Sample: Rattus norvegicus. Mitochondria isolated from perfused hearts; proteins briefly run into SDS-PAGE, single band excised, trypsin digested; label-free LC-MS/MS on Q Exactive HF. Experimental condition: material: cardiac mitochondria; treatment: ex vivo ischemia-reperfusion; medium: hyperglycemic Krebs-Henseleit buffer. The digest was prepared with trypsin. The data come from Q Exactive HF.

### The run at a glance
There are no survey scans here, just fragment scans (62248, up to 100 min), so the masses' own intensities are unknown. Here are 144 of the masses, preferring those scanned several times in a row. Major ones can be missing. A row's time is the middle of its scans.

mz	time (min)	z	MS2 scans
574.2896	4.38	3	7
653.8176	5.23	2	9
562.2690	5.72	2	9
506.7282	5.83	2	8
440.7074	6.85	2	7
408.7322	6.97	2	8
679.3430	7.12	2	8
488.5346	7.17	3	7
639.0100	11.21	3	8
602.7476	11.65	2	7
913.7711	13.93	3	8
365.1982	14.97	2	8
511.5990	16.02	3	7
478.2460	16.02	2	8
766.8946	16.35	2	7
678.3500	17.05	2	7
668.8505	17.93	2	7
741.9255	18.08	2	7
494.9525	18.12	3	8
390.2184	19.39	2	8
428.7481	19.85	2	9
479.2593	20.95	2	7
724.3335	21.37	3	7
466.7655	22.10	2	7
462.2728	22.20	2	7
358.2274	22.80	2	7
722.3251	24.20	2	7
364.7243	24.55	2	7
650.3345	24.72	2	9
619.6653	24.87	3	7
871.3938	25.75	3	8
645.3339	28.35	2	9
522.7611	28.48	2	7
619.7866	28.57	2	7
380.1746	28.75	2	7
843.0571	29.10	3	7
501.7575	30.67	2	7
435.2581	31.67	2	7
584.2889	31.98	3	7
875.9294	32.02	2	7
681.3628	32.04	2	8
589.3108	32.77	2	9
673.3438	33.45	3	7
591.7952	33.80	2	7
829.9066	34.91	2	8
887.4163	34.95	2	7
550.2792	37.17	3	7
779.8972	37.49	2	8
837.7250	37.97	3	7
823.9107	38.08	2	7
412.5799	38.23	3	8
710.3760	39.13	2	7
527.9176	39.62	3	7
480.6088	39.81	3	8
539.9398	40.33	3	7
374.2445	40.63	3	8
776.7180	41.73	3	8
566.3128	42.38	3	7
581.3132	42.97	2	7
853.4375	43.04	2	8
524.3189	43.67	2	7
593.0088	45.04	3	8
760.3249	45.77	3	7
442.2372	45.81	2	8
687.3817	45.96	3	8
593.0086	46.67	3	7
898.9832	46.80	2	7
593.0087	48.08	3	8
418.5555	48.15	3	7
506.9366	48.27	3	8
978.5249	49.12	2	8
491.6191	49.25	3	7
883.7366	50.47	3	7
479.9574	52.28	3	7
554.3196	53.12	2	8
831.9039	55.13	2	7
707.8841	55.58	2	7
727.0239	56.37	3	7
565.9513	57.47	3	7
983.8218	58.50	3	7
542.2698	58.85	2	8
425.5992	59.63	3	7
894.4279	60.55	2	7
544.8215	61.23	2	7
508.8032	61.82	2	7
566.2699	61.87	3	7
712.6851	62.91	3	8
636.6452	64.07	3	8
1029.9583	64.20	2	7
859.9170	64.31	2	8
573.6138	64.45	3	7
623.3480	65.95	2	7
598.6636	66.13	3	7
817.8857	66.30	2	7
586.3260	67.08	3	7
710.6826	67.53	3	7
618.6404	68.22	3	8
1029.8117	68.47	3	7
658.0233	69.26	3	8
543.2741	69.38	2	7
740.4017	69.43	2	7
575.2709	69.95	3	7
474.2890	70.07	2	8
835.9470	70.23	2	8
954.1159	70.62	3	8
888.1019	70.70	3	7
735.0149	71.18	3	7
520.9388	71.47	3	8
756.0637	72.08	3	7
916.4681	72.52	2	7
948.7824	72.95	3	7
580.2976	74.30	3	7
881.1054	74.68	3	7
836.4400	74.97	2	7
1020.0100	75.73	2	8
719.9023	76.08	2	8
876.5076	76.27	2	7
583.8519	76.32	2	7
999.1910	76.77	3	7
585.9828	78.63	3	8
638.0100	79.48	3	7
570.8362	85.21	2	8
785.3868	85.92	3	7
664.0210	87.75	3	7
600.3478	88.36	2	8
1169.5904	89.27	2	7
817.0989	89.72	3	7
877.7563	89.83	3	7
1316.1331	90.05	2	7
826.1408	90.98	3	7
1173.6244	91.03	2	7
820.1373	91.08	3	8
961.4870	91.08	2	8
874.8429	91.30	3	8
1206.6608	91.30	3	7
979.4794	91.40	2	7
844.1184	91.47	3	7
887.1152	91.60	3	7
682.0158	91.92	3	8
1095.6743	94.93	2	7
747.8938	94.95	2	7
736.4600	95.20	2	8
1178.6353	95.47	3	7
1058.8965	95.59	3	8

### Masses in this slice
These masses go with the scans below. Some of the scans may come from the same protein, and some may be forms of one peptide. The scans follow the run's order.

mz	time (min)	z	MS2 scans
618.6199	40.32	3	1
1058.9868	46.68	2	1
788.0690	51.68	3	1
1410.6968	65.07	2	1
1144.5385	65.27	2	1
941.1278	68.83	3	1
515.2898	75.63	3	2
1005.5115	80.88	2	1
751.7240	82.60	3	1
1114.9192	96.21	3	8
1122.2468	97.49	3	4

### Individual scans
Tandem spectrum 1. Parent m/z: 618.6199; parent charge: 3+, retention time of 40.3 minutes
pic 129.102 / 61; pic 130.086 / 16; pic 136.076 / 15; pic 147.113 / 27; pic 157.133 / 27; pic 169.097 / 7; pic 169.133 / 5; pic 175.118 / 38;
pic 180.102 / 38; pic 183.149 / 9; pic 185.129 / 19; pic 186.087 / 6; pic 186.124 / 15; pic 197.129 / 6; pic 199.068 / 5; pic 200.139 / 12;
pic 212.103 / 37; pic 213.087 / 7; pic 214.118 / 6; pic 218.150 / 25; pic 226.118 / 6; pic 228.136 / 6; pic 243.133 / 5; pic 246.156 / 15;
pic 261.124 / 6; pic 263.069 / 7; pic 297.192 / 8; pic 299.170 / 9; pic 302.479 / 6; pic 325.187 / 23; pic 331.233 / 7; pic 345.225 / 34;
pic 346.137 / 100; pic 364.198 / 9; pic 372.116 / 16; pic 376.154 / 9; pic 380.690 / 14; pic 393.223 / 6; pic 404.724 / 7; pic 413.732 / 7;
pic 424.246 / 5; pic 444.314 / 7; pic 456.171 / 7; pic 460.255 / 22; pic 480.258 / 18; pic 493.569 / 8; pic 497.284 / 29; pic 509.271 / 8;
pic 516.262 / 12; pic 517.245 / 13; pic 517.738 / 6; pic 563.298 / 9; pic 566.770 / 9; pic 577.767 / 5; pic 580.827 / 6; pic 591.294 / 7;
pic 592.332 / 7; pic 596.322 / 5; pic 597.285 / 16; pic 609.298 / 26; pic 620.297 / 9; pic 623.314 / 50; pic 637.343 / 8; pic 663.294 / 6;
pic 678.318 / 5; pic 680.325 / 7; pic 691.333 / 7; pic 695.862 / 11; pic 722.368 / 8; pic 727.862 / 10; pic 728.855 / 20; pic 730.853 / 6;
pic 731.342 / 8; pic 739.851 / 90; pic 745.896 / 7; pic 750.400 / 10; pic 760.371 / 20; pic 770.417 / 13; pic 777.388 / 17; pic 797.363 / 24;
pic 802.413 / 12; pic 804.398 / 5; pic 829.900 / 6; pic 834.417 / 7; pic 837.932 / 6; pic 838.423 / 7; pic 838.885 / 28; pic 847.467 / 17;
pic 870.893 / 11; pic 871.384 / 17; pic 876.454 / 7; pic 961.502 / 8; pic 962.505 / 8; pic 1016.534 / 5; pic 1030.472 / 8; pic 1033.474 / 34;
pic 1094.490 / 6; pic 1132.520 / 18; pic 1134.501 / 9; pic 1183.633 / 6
Labelled peaks: 136.08 (Y immonium), 175.12 (y1), 197.13 (b2-CH4SO), 246.16 (y2), 261.12 (b2), 325.19 (internal-PNI), 345.23 (y3), 380.69 (y6++), 460.26 (y4), 517.25 (y9++), 566.77 (y10++), 597.29 (precursor-CH4SO+++), 623.31 (y5), 680.33 (y12++), 728.86 (y13++), 760.37 (y6), 797.36 (y14++), 838.89 (y15-CH4SO++), 870.89 (y15++), 1033.47 (y9), 1094.49 (b10), 1132.52 (y10)
What it could be:
- IM(+15.99)DPNIVGSEHYDVAR with a sodium ion in place of a proton (+21.982 Da); the site is not settled [90%]

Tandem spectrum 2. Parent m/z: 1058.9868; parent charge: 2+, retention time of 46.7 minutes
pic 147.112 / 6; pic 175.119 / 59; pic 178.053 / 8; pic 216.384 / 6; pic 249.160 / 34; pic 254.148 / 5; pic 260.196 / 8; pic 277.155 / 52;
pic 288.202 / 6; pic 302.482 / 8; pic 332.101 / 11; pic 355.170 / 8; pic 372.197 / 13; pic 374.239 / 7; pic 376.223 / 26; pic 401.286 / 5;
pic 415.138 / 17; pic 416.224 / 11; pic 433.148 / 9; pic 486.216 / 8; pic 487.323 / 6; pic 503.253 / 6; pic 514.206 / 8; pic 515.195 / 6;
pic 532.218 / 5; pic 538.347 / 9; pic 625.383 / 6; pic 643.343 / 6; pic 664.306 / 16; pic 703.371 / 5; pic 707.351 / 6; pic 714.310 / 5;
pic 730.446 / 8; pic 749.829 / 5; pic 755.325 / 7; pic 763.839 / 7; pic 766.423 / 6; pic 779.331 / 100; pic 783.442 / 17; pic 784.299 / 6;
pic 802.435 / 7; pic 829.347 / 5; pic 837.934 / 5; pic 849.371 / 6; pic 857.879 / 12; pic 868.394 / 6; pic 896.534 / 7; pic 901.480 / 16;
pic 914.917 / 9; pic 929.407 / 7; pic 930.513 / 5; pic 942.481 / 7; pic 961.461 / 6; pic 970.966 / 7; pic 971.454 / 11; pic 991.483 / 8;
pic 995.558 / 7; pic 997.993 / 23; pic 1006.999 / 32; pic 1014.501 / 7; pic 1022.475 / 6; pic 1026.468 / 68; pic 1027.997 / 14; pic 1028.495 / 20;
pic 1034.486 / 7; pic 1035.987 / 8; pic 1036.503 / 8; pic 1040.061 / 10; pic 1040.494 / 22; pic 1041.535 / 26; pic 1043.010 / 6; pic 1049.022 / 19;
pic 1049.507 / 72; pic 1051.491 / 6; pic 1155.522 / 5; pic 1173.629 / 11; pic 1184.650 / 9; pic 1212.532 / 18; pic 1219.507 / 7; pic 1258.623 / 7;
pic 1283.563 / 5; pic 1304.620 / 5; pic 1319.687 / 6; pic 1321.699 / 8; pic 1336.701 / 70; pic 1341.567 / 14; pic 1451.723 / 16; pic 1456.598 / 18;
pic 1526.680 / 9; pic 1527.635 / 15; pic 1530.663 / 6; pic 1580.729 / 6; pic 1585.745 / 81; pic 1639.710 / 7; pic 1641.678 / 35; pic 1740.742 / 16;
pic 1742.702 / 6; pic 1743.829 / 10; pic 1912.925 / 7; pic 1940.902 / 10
Labelled peaks: nothing assigned
What it could be: unassigned

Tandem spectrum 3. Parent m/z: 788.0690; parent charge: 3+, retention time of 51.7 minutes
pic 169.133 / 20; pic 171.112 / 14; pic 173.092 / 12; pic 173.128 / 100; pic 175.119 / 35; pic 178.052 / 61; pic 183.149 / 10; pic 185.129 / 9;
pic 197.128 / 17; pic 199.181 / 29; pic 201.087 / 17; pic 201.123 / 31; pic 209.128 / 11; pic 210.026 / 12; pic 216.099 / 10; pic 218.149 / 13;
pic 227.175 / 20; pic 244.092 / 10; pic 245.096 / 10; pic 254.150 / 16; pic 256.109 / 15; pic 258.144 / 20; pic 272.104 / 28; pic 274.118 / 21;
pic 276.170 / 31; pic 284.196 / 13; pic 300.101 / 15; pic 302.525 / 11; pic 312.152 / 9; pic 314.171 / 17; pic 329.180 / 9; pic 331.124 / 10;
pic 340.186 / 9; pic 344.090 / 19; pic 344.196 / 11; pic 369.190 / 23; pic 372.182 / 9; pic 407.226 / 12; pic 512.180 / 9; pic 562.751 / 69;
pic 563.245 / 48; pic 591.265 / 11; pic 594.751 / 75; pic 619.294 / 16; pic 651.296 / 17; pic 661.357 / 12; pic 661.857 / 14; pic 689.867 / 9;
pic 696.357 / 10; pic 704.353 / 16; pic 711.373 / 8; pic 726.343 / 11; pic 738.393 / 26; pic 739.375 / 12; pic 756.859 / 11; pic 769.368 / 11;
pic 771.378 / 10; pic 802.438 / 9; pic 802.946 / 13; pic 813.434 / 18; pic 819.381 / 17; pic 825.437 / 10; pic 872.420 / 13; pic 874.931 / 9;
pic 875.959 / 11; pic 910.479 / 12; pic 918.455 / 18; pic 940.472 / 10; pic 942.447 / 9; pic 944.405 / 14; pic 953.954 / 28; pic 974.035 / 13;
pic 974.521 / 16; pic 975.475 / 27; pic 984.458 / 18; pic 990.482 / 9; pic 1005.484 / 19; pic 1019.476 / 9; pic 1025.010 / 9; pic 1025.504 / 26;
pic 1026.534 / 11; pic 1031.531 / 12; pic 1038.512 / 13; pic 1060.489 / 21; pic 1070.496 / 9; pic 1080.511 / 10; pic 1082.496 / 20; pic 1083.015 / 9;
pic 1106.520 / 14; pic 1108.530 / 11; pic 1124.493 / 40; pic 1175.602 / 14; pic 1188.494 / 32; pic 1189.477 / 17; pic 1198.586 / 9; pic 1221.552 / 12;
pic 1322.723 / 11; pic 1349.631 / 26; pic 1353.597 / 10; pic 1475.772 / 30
Labelled peaks: 173.09 (a2), 175.12 (y1), 201.09 (b2), 314.17 (b3), 696.36 (y6), 711.37 (y12++), 874.93 (y14++), 910.48 (y8), 918.46 (y15++), 975.48 (y16++), 1025.01 (y17++), 1070.50 (b9-H2O), 1175.60 (y10)
What it could be:
- EAIVNSC(+125.05)VFVHQTLHQANAR [90%]
Likely also present: ILGADTSVDLEETGR [z=2] - 227.18 (b2), 284.20 (b3), 704.35 (y6), 819.38 (y7), 1005.48 (y9), 1221.55 (y11)

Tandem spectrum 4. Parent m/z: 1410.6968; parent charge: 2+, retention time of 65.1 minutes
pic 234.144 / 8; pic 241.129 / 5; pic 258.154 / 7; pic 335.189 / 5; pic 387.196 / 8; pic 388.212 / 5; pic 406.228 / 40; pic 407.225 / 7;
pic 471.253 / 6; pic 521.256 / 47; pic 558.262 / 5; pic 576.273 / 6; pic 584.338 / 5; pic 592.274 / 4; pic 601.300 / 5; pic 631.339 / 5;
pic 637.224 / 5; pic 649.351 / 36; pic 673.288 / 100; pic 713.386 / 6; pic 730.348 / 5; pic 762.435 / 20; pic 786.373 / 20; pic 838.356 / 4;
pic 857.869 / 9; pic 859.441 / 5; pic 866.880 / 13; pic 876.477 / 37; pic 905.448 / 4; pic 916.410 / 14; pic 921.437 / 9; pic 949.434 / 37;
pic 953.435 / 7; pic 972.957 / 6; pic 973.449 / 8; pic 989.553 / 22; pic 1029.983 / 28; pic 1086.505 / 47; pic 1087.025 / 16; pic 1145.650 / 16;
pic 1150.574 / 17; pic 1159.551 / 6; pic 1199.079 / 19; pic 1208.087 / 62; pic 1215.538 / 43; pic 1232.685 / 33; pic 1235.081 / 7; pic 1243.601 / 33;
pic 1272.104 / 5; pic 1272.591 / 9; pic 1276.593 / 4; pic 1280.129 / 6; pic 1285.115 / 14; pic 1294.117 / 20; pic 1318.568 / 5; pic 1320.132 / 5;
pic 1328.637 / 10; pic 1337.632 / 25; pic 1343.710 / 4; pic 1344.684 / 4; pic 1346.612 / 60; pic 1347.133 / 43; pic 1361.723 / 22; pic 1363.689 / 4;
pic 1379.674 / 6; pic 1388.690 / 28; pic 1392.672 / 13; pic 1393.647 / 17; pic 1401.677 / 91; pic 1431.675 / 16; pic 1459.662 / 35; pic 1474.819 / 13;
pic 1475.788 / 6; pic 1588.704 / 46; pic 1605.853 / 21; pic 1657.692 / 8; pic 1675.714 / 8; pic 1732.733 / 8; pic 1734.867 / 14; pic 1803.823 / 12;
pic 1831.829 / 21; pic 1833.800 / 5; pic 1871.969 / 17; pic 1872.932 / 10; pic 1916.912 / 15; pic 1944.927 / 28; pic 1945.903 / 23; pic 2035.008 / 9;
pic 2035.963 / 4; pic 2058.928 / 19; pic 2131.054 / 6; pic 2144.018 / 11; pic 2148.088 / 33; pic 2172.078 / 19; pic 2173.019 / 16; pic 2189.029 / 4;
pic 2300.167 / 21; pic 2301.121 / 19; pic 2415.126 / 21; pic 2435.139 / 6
Labelled peaks: 234.14 (y2), 241.13 (b2-NH3), 258.15 (b2), 335.19 (y3), 387.20 (b3), 388.21 (y4-H2O), 406.23 (y4), 471.25 (internal-NLKD), 521.26 (y5), 558.26 (b5), 631.34 (y6-H2O), 649.35 (y6), 673.29 (b6), 730.35 (b12++), 762.44 (y7), 786.37 (b7), 857.87 (b15-H2O++), 859.44 (y8-NH3), 866.88 (b15++), 876.48 (y8), 916.41 (b16++), 921.44 (a8), 949.43 (b8), 972.96 (b17++), 989.55 (y9), 1029.98 (b18++), 1086.51 (b9), 1145.65 (y11), 1150.57 (b20++), 1199.08 (b21-H2O++), 1208.09 (b21++), 1215.54 (b10), 1232.69 (y12), 1235.08 (b22-NH3++), 1243.60 (b22++), 1285.12 (b23-H2O++), 1294.12 (b23++), 1328.64 (b24-H2O++), 1337.63 (b24++), 1343.71 (y13-H2O), 1344.68 (y13-NH3), 1361.72 (y13), 1401.68 (precursor-H2O++), 1431.68 (a12), 1459.66 (b12), 1474.82 (y14), 1588.70 (b13), 1605.85 (y15), 1675.71 (b14), 1732.73 (b15), 1734.87 (y16), 1803.82 (a16), 1831.83 (b16), 1871.97 (y17), 1916.91 (a17), 1944.93 (b17), 2035.01 (y18), 2058.93 (b18), 2131.05 (y19-NH3), 2148.09 (y19), 2172.08 (b19), 2300.17 (b20), 2415.13 (b21)
What it could be:
- TREGNDLYHEMIESGVINLKDATSK [99%]

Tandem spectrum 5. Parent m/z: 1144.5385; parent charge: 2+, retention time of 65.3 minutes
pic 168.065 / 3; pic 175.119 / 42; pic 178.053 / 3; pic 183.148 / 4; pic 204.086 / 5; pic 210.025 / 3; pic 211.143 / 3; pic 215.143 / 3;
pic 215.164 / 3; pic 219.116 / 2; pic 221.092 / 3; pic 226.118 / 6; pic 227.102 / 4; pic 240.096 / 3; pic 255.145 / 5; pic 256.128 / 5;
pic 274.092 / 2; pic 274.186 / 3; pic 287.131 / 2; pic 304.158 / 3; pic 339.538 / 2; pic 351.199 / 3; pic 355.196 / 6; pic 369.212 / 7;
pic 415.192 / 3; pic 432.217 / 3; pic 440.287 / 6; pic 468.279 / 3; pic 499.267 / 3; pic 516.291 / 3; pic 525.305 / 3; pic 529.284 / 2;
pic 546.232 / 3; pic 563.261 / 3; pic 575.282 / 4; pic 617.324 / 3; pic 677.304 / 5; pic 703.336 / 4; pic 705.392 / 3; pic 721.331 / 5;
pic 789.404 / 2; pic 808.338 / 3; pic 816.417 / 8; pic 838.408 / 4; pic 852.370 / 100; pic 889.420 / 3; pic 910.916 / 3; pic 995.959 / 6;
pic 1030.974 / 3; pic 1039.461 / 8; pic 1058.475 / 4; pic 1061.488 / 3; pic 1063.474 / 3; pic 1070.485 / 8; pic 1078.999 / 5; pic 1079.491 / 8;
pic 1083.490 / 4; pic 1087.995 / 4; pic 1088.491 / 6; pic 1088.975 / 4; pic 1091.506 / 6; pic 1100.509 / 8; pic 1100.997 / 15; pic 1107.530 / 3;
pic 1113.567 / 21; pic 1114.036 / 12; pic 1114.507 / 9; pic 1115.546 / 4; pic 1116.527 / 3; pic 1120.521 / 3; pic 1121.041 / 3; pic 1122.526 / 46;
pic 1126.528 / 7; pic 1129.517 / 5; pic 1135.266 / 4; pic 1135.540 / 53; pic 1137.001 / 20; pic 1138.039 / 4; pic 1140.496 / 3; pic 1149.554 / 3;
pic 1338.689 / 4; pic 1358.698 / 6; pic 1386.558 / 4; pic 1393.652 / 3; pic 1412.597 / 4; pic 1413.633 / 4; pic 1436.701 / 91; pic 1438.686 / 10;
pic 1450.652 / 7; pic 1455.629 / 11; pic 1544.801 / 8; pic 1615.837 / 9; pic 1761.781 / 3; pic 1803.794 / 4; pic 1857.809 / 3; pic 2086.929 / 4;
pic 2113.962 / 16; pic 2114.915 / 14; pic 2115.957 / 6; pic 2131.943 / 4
Labelled peaks: nothing assigned
What it could be: unassigned

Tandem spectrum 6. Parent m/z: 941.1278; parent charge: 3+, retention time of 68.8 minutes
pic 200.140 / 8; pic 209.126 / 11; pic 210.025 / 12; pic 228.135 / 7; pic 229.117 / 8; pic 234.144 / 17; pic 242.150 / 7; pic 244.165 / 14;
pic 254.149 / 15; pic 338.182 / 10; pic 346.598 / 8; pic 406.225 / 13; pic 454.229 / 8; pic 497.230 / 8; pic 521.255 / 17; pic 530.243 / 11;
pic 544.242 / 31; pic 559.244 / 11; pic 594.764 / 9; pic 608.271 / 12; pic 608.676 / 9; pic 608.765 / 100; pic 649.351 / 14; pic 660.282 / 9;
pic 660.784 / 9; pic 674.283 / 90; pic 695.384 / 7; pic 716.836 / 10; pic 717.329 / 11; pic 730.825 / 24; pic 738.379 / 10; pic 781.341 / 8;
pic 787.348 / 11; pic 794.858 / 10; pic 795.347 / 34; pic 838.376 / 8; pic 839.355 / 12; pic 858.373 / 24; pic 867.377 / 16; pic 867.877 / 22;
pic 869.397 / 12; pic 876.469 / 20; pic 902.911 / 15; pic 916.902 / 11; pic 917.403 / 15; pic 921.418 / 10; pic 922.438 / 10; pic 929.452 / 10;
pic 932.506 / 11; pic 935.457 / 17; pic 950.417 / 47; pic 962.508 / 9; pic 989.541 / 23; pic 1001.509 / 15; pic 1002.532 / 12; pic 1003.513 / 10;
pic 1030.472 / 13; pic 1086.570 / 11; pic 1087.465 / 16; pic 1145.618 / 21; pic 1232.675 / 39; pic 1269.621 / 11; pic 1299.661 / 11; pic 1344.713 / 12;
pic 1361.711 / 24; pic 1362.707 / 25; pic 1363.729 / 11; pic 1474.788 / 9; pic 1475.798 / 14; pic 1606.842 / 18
Relative to scan 4, the neutral mass is about 0.98 Da heavier. The peaks in common include scan 4's y2, y4, y5, y6, y8, y12, y13 and y14. Shifted by that mass: scan 4's b5 to 559.24, b6 to 674.28, b7 to 787.35, b8 to 950.42, b9 to 1087.47.
Labelled peaks: 200.14 (internal-IN-CO), 228.14 (internal-IN), 229.12 (internal-DL), 234.14 (y2), 406.23 (y4), 521.26 (y5), 544.24 (b9++), 559.24 (b5), 608.77 (b10++), 649.35 (y6), 674.28 (b6), 730.83 (b12++), 787.35 (b7), 795.35 (b13++), 858.37 (b15-H2O++), 867.38 (b15++), 867.88 (b15++ M+1), 876.47 (y8), 916.90 (b16++), 917.40 (b16++ M+1), 935.46 (precursor-NH3+++), 950.42 (b8), 1030.47 (b18++), 1087.47 (b9), 1232.68 (y12), 1344.71 (y13-NH3), 1361.71 (y13), 1362.71 (y13 M+1), 1474.79 (y14), 1475.80 (y14 M+1)
What it could be:
- TREGN(+0.98)DLYHEMIESGVINLKDATSK [95%]

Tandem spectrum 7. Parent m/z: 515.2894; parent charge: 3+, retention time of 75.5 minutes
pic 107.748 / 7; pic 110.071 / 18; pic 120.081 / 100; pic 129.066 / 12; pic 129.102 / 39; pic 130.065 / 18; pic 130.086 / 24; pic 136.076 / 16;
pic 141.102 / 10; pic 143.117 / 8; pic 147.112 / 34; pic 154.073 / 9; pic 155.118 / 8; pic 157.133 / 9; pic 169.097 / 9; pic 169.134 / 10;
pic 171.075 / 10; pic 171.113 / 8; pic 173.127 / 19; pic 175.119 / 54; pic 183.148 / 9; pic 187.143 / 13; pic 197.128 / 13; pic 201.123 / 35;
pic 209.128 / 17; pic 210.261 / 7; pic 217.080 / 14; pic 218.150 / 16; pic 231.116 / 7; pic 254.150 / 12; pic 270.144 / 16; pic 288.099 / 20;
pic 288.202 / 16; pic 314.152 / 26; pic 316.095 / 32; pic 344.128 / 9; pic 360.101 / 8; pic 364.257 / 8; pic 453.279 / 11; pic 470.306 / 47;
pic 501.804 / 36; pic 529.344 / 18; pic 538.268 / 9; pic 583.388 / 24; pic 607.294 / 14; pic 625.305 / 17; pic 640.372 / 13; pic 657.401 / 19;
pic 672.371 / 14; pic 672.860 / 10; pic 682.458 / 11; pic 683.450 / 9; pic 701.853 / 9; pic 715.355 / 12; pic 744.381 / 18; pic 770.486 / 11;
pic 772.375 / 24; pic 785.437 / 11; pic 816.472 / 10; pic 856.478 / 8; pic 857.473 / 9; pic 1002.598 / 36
Labelled peaks: 120.08 (F immonium), 129.10 (y1-H2O), 130.09 (y1-NH3), 147.11 (y1), 173.13 (a2), 201.12 (b2), 218.15 (y2), 453.28 (y8++), 501.80 (y9++), 672.37 (y11++), 1002.60 (y9)
What it could be:
- LSC(+125.05)LPAFKDLIAK [90%]

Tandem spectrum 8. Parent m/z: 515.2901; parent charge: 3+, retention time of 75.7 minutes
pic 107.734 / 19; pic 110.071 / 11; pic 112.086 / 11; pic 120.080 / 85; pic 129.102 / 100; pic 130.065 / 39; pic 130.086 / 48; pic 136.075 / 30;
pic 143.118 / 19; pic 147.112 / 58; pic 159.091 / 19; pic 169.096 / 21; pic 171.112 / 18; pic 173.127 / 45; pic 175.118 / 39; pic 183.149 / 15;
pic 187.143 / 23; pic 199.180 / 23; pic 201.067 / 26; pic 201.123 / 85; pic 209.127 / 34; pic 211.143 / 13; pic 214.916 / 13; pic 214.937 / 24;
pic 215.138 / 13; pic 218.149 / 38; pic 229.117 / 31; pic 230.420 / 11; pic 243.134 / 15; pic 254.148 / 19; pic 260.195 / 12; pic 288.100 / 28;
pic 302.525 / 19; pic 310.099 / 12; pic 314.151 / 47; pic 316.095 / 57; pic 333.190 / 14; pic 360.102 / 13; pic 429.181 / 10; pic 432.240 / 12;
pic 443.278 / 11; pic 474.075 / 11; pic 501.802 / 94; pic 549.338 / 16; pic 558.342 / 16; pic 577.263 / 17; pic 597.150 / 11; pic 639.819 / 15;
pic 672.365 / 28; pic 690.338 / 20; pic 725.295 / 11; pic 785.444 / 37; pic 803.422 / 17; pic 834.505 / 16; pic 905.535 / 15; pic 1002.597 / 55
Same precursor as scan 7 and at about the same time. Recurring here: that scan's b2, y1, y2, y9, y9++ and y11++.
Labelled peaks: 120.08 (F immonium), 129.10 (y1-H2O), 130.09 (y1-NH3), 147.11 (y1), 173.13 (a2), 201.12 (b2), 218.15 (y2), 429.18 (b3), 501.80 (y9++), 549.34 (y10-H2O++), 558.34 (y10++), 672.37 (y11++), 834.51 (y7), 905.54 (y8), 1002.60 (y9)
What it could be:
- LSC(+125.05)LPAFKDLIAK [99%]

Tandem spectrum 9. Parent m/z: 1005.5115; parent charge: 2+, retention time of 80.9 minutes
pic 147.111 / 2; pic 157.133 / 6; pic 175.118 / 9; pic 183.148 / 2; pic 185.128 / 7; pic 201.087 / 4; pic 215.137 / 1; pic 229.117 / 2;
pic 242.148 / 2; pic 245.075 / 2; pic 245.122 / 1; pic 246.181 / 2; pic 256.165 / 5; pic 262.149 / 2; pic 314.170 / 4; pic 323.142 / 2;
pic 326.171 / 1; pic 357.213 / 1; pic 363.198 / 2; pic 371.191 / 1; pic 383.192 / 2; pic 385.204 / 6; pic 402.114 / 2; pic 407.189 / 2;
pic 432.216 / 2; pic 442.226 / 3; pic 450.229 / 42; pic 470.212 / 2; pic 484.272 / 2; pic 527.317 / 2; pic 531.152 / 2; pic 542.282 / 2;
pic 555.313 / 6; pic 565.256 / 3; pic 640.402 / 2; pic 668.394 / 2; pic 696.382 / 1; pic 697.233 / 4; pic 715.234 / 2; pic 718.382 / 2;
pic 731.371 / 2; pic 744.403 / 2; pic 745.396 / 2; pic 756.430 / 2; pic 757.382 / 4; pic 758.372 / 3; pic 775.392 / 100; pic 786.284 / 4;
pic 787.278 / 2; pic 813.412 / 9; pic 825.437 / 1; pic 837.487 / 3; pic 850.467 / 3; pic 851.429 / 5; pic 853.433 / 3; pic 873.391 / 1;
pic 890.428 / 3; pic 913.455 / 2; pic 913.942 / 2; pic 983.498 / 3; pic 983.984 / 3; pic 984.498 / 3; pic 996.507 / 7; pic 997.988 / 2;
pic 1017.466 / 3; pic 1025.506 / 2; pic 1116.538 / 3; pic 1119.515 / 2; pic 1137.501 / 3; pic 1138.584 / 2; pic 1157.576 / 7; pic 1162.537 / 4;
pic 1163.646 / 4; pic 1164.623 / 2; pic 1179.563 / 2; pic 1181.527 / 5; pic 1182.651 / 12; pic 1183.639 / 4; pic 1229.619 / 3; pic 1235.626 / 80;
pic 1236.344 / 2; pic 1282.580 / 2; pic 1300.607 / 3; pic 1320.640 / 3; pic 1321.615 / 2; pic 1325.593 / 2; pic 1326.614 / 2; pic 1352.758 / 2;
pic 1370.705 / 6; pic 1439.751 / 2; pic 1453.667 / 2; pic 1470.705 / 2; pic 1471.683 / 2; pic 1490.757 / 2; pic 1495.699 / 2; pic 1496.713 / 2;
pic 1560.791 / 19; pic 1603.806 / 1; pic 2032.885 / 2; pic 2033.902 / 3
Labelled peaks: 157.13 (a2), 175.12 (y1), 185.13 (b2), 229.12 (internal-LD), 245.12 (y2-NH3), 256.17 (b3), 262.15 (y2), 326.17 (internal-DPL), 363.20 (y3), 383.19 (internal-PAVD), 407.19 (b4), 432.22 (y4-H2O), 450.23 (y4), 565.26 (y5), 757.38 (y7-H2O), 758.37 (y7-NH3), 775.39 (y7), 853.43 (b8), 873.39 (y8-NH3), 913.46 (y17++), 996.51 (precursor-H2O++), 1157.58 (y11), 1235.63 (b12), 1320.64 (y12), 1490.76 (y14), 1560.79 (b15)
What it could be:
- AIAELGIYPAVDPLDSTSR + a sodium ion in place of a proton (+21.982 Da) (site open) [90%]

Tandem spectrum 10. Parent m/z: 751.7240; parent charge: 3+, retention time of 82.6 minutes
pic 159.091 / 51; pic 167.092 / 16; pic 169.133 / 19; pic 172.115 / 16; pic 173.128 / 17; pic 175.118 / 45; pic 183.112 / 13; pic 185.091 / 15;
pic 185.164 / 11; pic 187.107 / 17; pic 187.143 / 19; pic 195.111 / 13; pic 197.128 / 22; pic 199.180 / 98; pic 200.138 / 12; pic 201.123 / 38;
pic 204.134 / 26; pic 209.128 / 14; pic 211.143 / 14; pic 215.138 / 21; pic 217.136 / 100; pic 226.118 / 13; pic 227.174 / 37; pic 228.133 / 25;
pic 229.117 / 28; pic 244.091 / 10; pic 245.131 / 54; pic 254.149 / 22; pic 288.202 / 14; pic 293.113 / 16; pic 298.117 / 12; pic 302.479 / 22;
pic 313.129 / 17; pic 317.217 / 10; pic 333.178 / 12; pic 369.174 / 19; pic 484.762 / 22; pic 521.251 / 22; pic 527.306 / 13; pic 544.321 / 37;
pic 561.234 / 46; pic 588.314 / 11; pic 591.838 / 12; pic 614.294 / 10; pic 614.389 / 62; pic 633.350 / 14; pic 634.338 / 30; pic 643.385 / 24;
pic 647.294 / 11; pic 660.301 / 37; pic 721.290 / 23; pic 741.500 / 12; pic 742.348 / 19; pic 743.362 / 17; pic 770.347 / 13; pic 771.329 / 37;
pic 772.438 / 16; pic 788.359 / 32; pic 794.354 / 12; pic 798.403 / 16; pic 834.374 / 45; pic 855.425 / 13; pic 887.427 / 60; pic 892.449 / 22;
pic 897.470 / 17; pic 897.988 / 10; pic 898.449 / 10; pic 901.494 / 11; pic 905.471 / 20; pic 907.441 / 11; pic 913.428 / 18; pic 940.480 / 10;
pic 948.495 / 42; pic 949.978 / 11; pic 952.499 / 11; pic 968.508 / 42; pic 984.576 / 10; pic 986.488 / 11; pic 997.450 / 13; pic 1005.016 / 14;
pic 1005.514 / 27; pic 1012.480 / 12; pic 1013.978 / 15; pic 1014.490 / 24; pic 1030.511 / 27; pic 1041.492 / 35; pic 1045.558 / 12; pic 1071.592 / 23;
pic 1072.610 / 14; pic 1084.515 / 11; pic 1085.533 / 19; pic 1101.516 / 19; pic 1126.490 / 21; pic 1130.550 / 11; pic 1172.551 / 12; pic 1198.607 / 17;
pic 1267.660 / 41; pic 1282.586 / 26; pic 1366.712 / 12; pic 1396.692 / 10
Labelled peaks: 167.09 (y3++), 187.11 (y2-NH3), 199.18 (a2), 204.13 (y2), 227.17 (b2), 333.18 (y3), 484.76 (b8++), 561.23 (y4), 634.34 (b11++), 660.30 (y5), 770.35 (y6-H2O), 771.33 (y6-NH3), 788.36 (y6), 887.43 (y7), 892.45 (y15++), 949.98 (y16++), 952.50 (b16-NH3++), 968.51 (b8), 986.49 (y8), 1013.98 (y17++), 1084.52 (y9-NH3), 1101.52 (y9), 1172.55 (y10), 1267.66 (b11), 1366.71 (b12)
What it could be:
- LLQDVRQDLADVVQVC(+125.05)EGK [99%]

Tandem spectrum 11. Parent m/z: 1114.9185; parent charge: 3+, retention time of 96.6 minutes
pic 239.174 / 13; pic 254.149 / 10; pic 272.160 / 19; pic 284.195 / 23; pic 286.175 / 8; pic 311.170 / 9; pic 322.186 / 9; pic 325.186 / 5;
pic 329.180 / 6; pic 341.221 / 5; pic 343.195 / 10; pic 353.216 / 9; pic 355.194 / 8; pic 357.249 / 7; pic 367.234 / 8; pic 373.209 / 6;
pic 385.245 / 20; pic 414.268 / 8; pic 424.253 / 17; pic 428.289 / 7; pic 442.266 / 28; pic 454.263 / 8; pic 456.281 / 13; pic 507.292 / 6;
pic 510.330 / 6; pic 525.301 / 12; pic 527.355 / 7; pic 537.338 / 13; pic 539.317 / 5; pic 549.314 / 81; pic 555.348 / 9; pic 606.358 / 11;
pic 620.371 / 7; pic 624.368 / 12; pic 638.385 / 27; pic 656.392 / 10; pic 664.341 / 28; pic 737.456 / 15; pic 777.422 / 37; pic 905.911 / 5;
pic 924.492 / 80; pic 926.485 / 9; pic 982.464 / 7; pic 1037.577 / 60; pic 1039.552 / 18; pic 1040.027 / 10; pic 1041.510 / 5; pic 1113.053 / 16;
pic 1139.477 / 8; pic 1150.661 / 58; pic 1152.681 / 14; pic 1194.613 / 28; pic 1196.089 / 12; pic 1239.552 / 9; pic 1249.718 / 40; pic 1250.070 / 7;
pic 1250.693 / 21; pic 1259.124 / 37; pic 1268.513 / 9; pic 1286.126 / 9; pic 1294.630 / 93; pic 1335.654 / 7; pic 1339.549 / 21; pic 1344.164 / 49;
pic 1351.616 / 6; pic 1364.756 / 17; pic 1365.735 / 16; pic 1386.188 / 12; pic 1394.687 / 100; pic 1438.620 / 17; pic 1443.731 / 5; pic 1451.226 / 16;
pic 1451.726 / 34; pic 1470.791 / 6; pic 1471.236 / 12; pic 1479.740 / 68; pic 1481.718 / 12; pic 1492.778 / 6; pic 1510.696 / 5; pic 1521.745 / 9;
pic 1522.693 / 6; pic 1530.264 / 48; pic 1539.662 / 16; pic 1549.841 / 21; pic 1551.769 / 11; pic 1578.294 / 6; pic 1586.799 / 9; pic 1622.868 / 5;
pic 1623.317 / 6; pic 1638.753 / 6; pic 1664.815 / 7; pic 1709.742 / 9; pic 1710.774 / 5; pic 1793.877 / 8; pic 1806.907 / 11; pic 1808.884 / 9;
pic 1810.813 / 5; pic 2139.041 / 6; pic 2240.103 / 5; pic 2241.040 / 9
Labelled peaks: 254.15 (internal-LTG-H2O), 272.16 (internal-LTG), 284.20 (b3), 286.18 (internal-ALT), 322.19 (y2), 343.20 (internal-ALTG), 357.25 (a4), 367.23 (b4-H2O), 373.21 (internal-TGLT), 385.25 (b4), 414.27 (a5), 424.25 (b5-H2O), 442.27 (b5), 527.36 (a6), 537.34 (b6-H2O), 549.31 (y4), 555.35 (b6), 638.39 (b7-H2O), 656.39 (b7), 664.34 (y5), 737.46 (b8-H2O), 777.42 (y6), 924.49 (y7), 1037.58 (y8), 1039.55 (y17++), 1113.05 (y18++), 1150.66 (y9), 1194.61 (y19++), 1249.72 (y10), 1259.12 (y20++), 1286.13 (y21-NH3++), 1294.63 (y21++), 1335.65 (y22-NH3++), 1344.16 (y22++), 1364.76 (y11), 1386.19 (y23-NH3++), 1394.69 (y23++), 1451.23 (y24++), 1451.73 (y24++ M+1), 1471.24 (y25-NH3++), 1479.74 (y25++), 1521.75 (y26-NH3++), 1530.26 (y26++), 1549.84 (y13), 1578.29 (y27-NH3++), 1586.80 (y27++), 1793.88 (b16), 1806.91 (y15)
What it could be:
- VALTGLTVAEYFRDQEGQDVLLFIDNIFR [99%]

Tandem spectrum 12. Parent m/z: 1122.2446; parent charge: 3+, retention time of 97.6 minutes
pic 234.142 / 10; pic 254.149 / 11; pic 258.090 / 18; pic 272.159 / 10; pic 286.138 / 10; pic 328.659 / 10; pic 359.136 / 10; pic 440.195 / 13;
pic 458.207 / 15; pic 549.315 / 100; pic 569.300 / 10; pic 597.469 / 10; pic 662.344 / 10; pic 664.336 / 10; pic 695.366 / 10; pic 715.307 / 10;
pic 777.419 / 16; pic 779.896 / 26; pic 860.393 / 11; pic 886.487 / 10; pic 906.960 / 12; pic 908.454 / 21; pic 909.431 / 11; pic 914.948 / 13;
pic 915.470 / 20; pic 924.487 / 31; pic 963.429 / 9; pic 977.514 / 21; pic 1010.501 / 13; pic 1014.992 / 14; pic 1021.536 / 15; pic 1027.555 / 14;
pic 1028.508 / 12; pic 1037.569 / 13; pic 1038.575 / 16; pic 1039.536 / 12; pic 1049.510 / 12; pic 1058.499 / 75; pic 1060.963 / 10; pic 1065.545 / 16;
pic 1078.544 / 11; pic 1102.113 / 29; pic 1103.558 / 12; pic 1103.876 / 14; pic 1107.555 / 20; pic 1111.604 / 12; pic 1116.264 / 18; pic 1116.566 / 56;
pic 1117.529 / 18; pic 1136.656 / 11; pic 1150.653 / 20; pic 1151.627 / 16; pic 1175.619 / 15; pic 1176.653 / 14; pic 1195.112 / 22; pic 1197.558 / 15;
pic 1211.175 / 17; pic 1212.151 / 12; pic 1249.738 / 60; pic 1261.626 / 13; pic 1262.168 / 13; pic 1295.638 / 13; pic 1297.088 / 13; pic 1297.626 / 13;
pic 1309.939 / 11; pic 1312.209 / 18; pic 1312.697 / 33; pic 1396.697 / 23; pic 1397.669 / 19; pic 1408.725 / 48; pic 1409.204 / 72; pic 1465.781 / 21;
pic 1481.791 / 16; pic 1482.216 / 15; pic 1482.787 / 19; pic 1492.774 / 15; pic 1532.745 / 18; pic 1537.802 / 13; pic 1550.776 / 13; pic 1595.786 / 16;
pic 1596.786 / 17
Labelled peaks: 254.15 (internal-LTG-H2O), 272.16 (internal-LTG), 549.32 (y4), 664.34 (y5), 777.42 (y6), 779.90 (b14++), 908.45 (b16++), 924.49 (y7), 977.51 (b10), 1037.57 (y8), 1038.58 (y8 M+1), 1039.54 (y17++), 1049.51 (b19-H2O++), 1058.50 (b19++), 1116.57 (precursor-NH3+++), 1150.65 (y9), 1249.74 (y10), 1261.63 (y20-NH3++), 1396.70 (y23-H2O++), 1408.73 (b25++), 1482.22 (y25-NH3++), 1532.75 (y26-NH3++), 1595.79 (b28++)
What it could be:
- VALTGLTVAEYFRDQEGQDVLLFIDNIFR, carrying a sodium ion in place of a proton (+21.982 Da) at an undetermined site [35%]

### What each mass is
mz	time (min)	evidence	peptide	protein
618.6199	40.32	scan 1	IM(+15.99)DPNIVGSEHYDVAR with a sodium ion in place of a proton (+21.982 Da); the site is not settled	Atp5f1b
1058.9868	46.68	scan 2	not assigned	-
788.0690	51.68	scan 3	EAIVNSC(+125.05)VFVHQTLHQANAR	Dync1h1
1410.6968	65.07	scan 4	TREGNDLYHEMIESGVINLKDATSK	Atp5f1b
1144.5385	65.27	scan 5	not assigned	-
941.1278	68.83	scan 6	TREGN(+0.98)DLYHEMIESGVINLKDATSK	Atp5f1b
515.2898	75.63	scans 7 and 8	LSC(+125.05)LPAFKDLIAK	Dync1h1
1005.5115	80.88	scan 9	AIAELGIYPAVDPLDSTSR, carrying a sodium ion in place of a proton (+21.982 Da) at an undetermined site	Atp5f1b
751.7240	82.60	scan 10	LLQDVRQDLADVVQVC(+125.05)EGK	Dync1h1
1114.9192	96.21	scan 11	VALTGLTVAEYFRDQEGQDVLLFIDNIFR	Atp5f1b
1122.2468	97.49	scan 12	VALTGLTVAEYFRDQEGQDVLLFIDNIFR plus a sodium ion in place of a proton (+21.982 Da), site not determined (only a guess)	Atp5f1b, if the peptide is right

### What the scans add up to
- Scans 1, 4, 6, 9 and 11: 4 peptides of ATP synthase F(1) complex catalytic subunit beta, mitochondrial (Atp5f1b, P10719). These scans cover residues 240-264, 282-310 and 388-422 of its 529 residues. Scan 12 may belong here too.
- Scans 3, 7, 8 and 10: 3 peptides of Cytoplasmic dynein 1 heavy chain 1 (Dync1h1, P38650). These scans cover residues 3139-3158, 3936-3948 and 4421-4439 of its 4644 residues.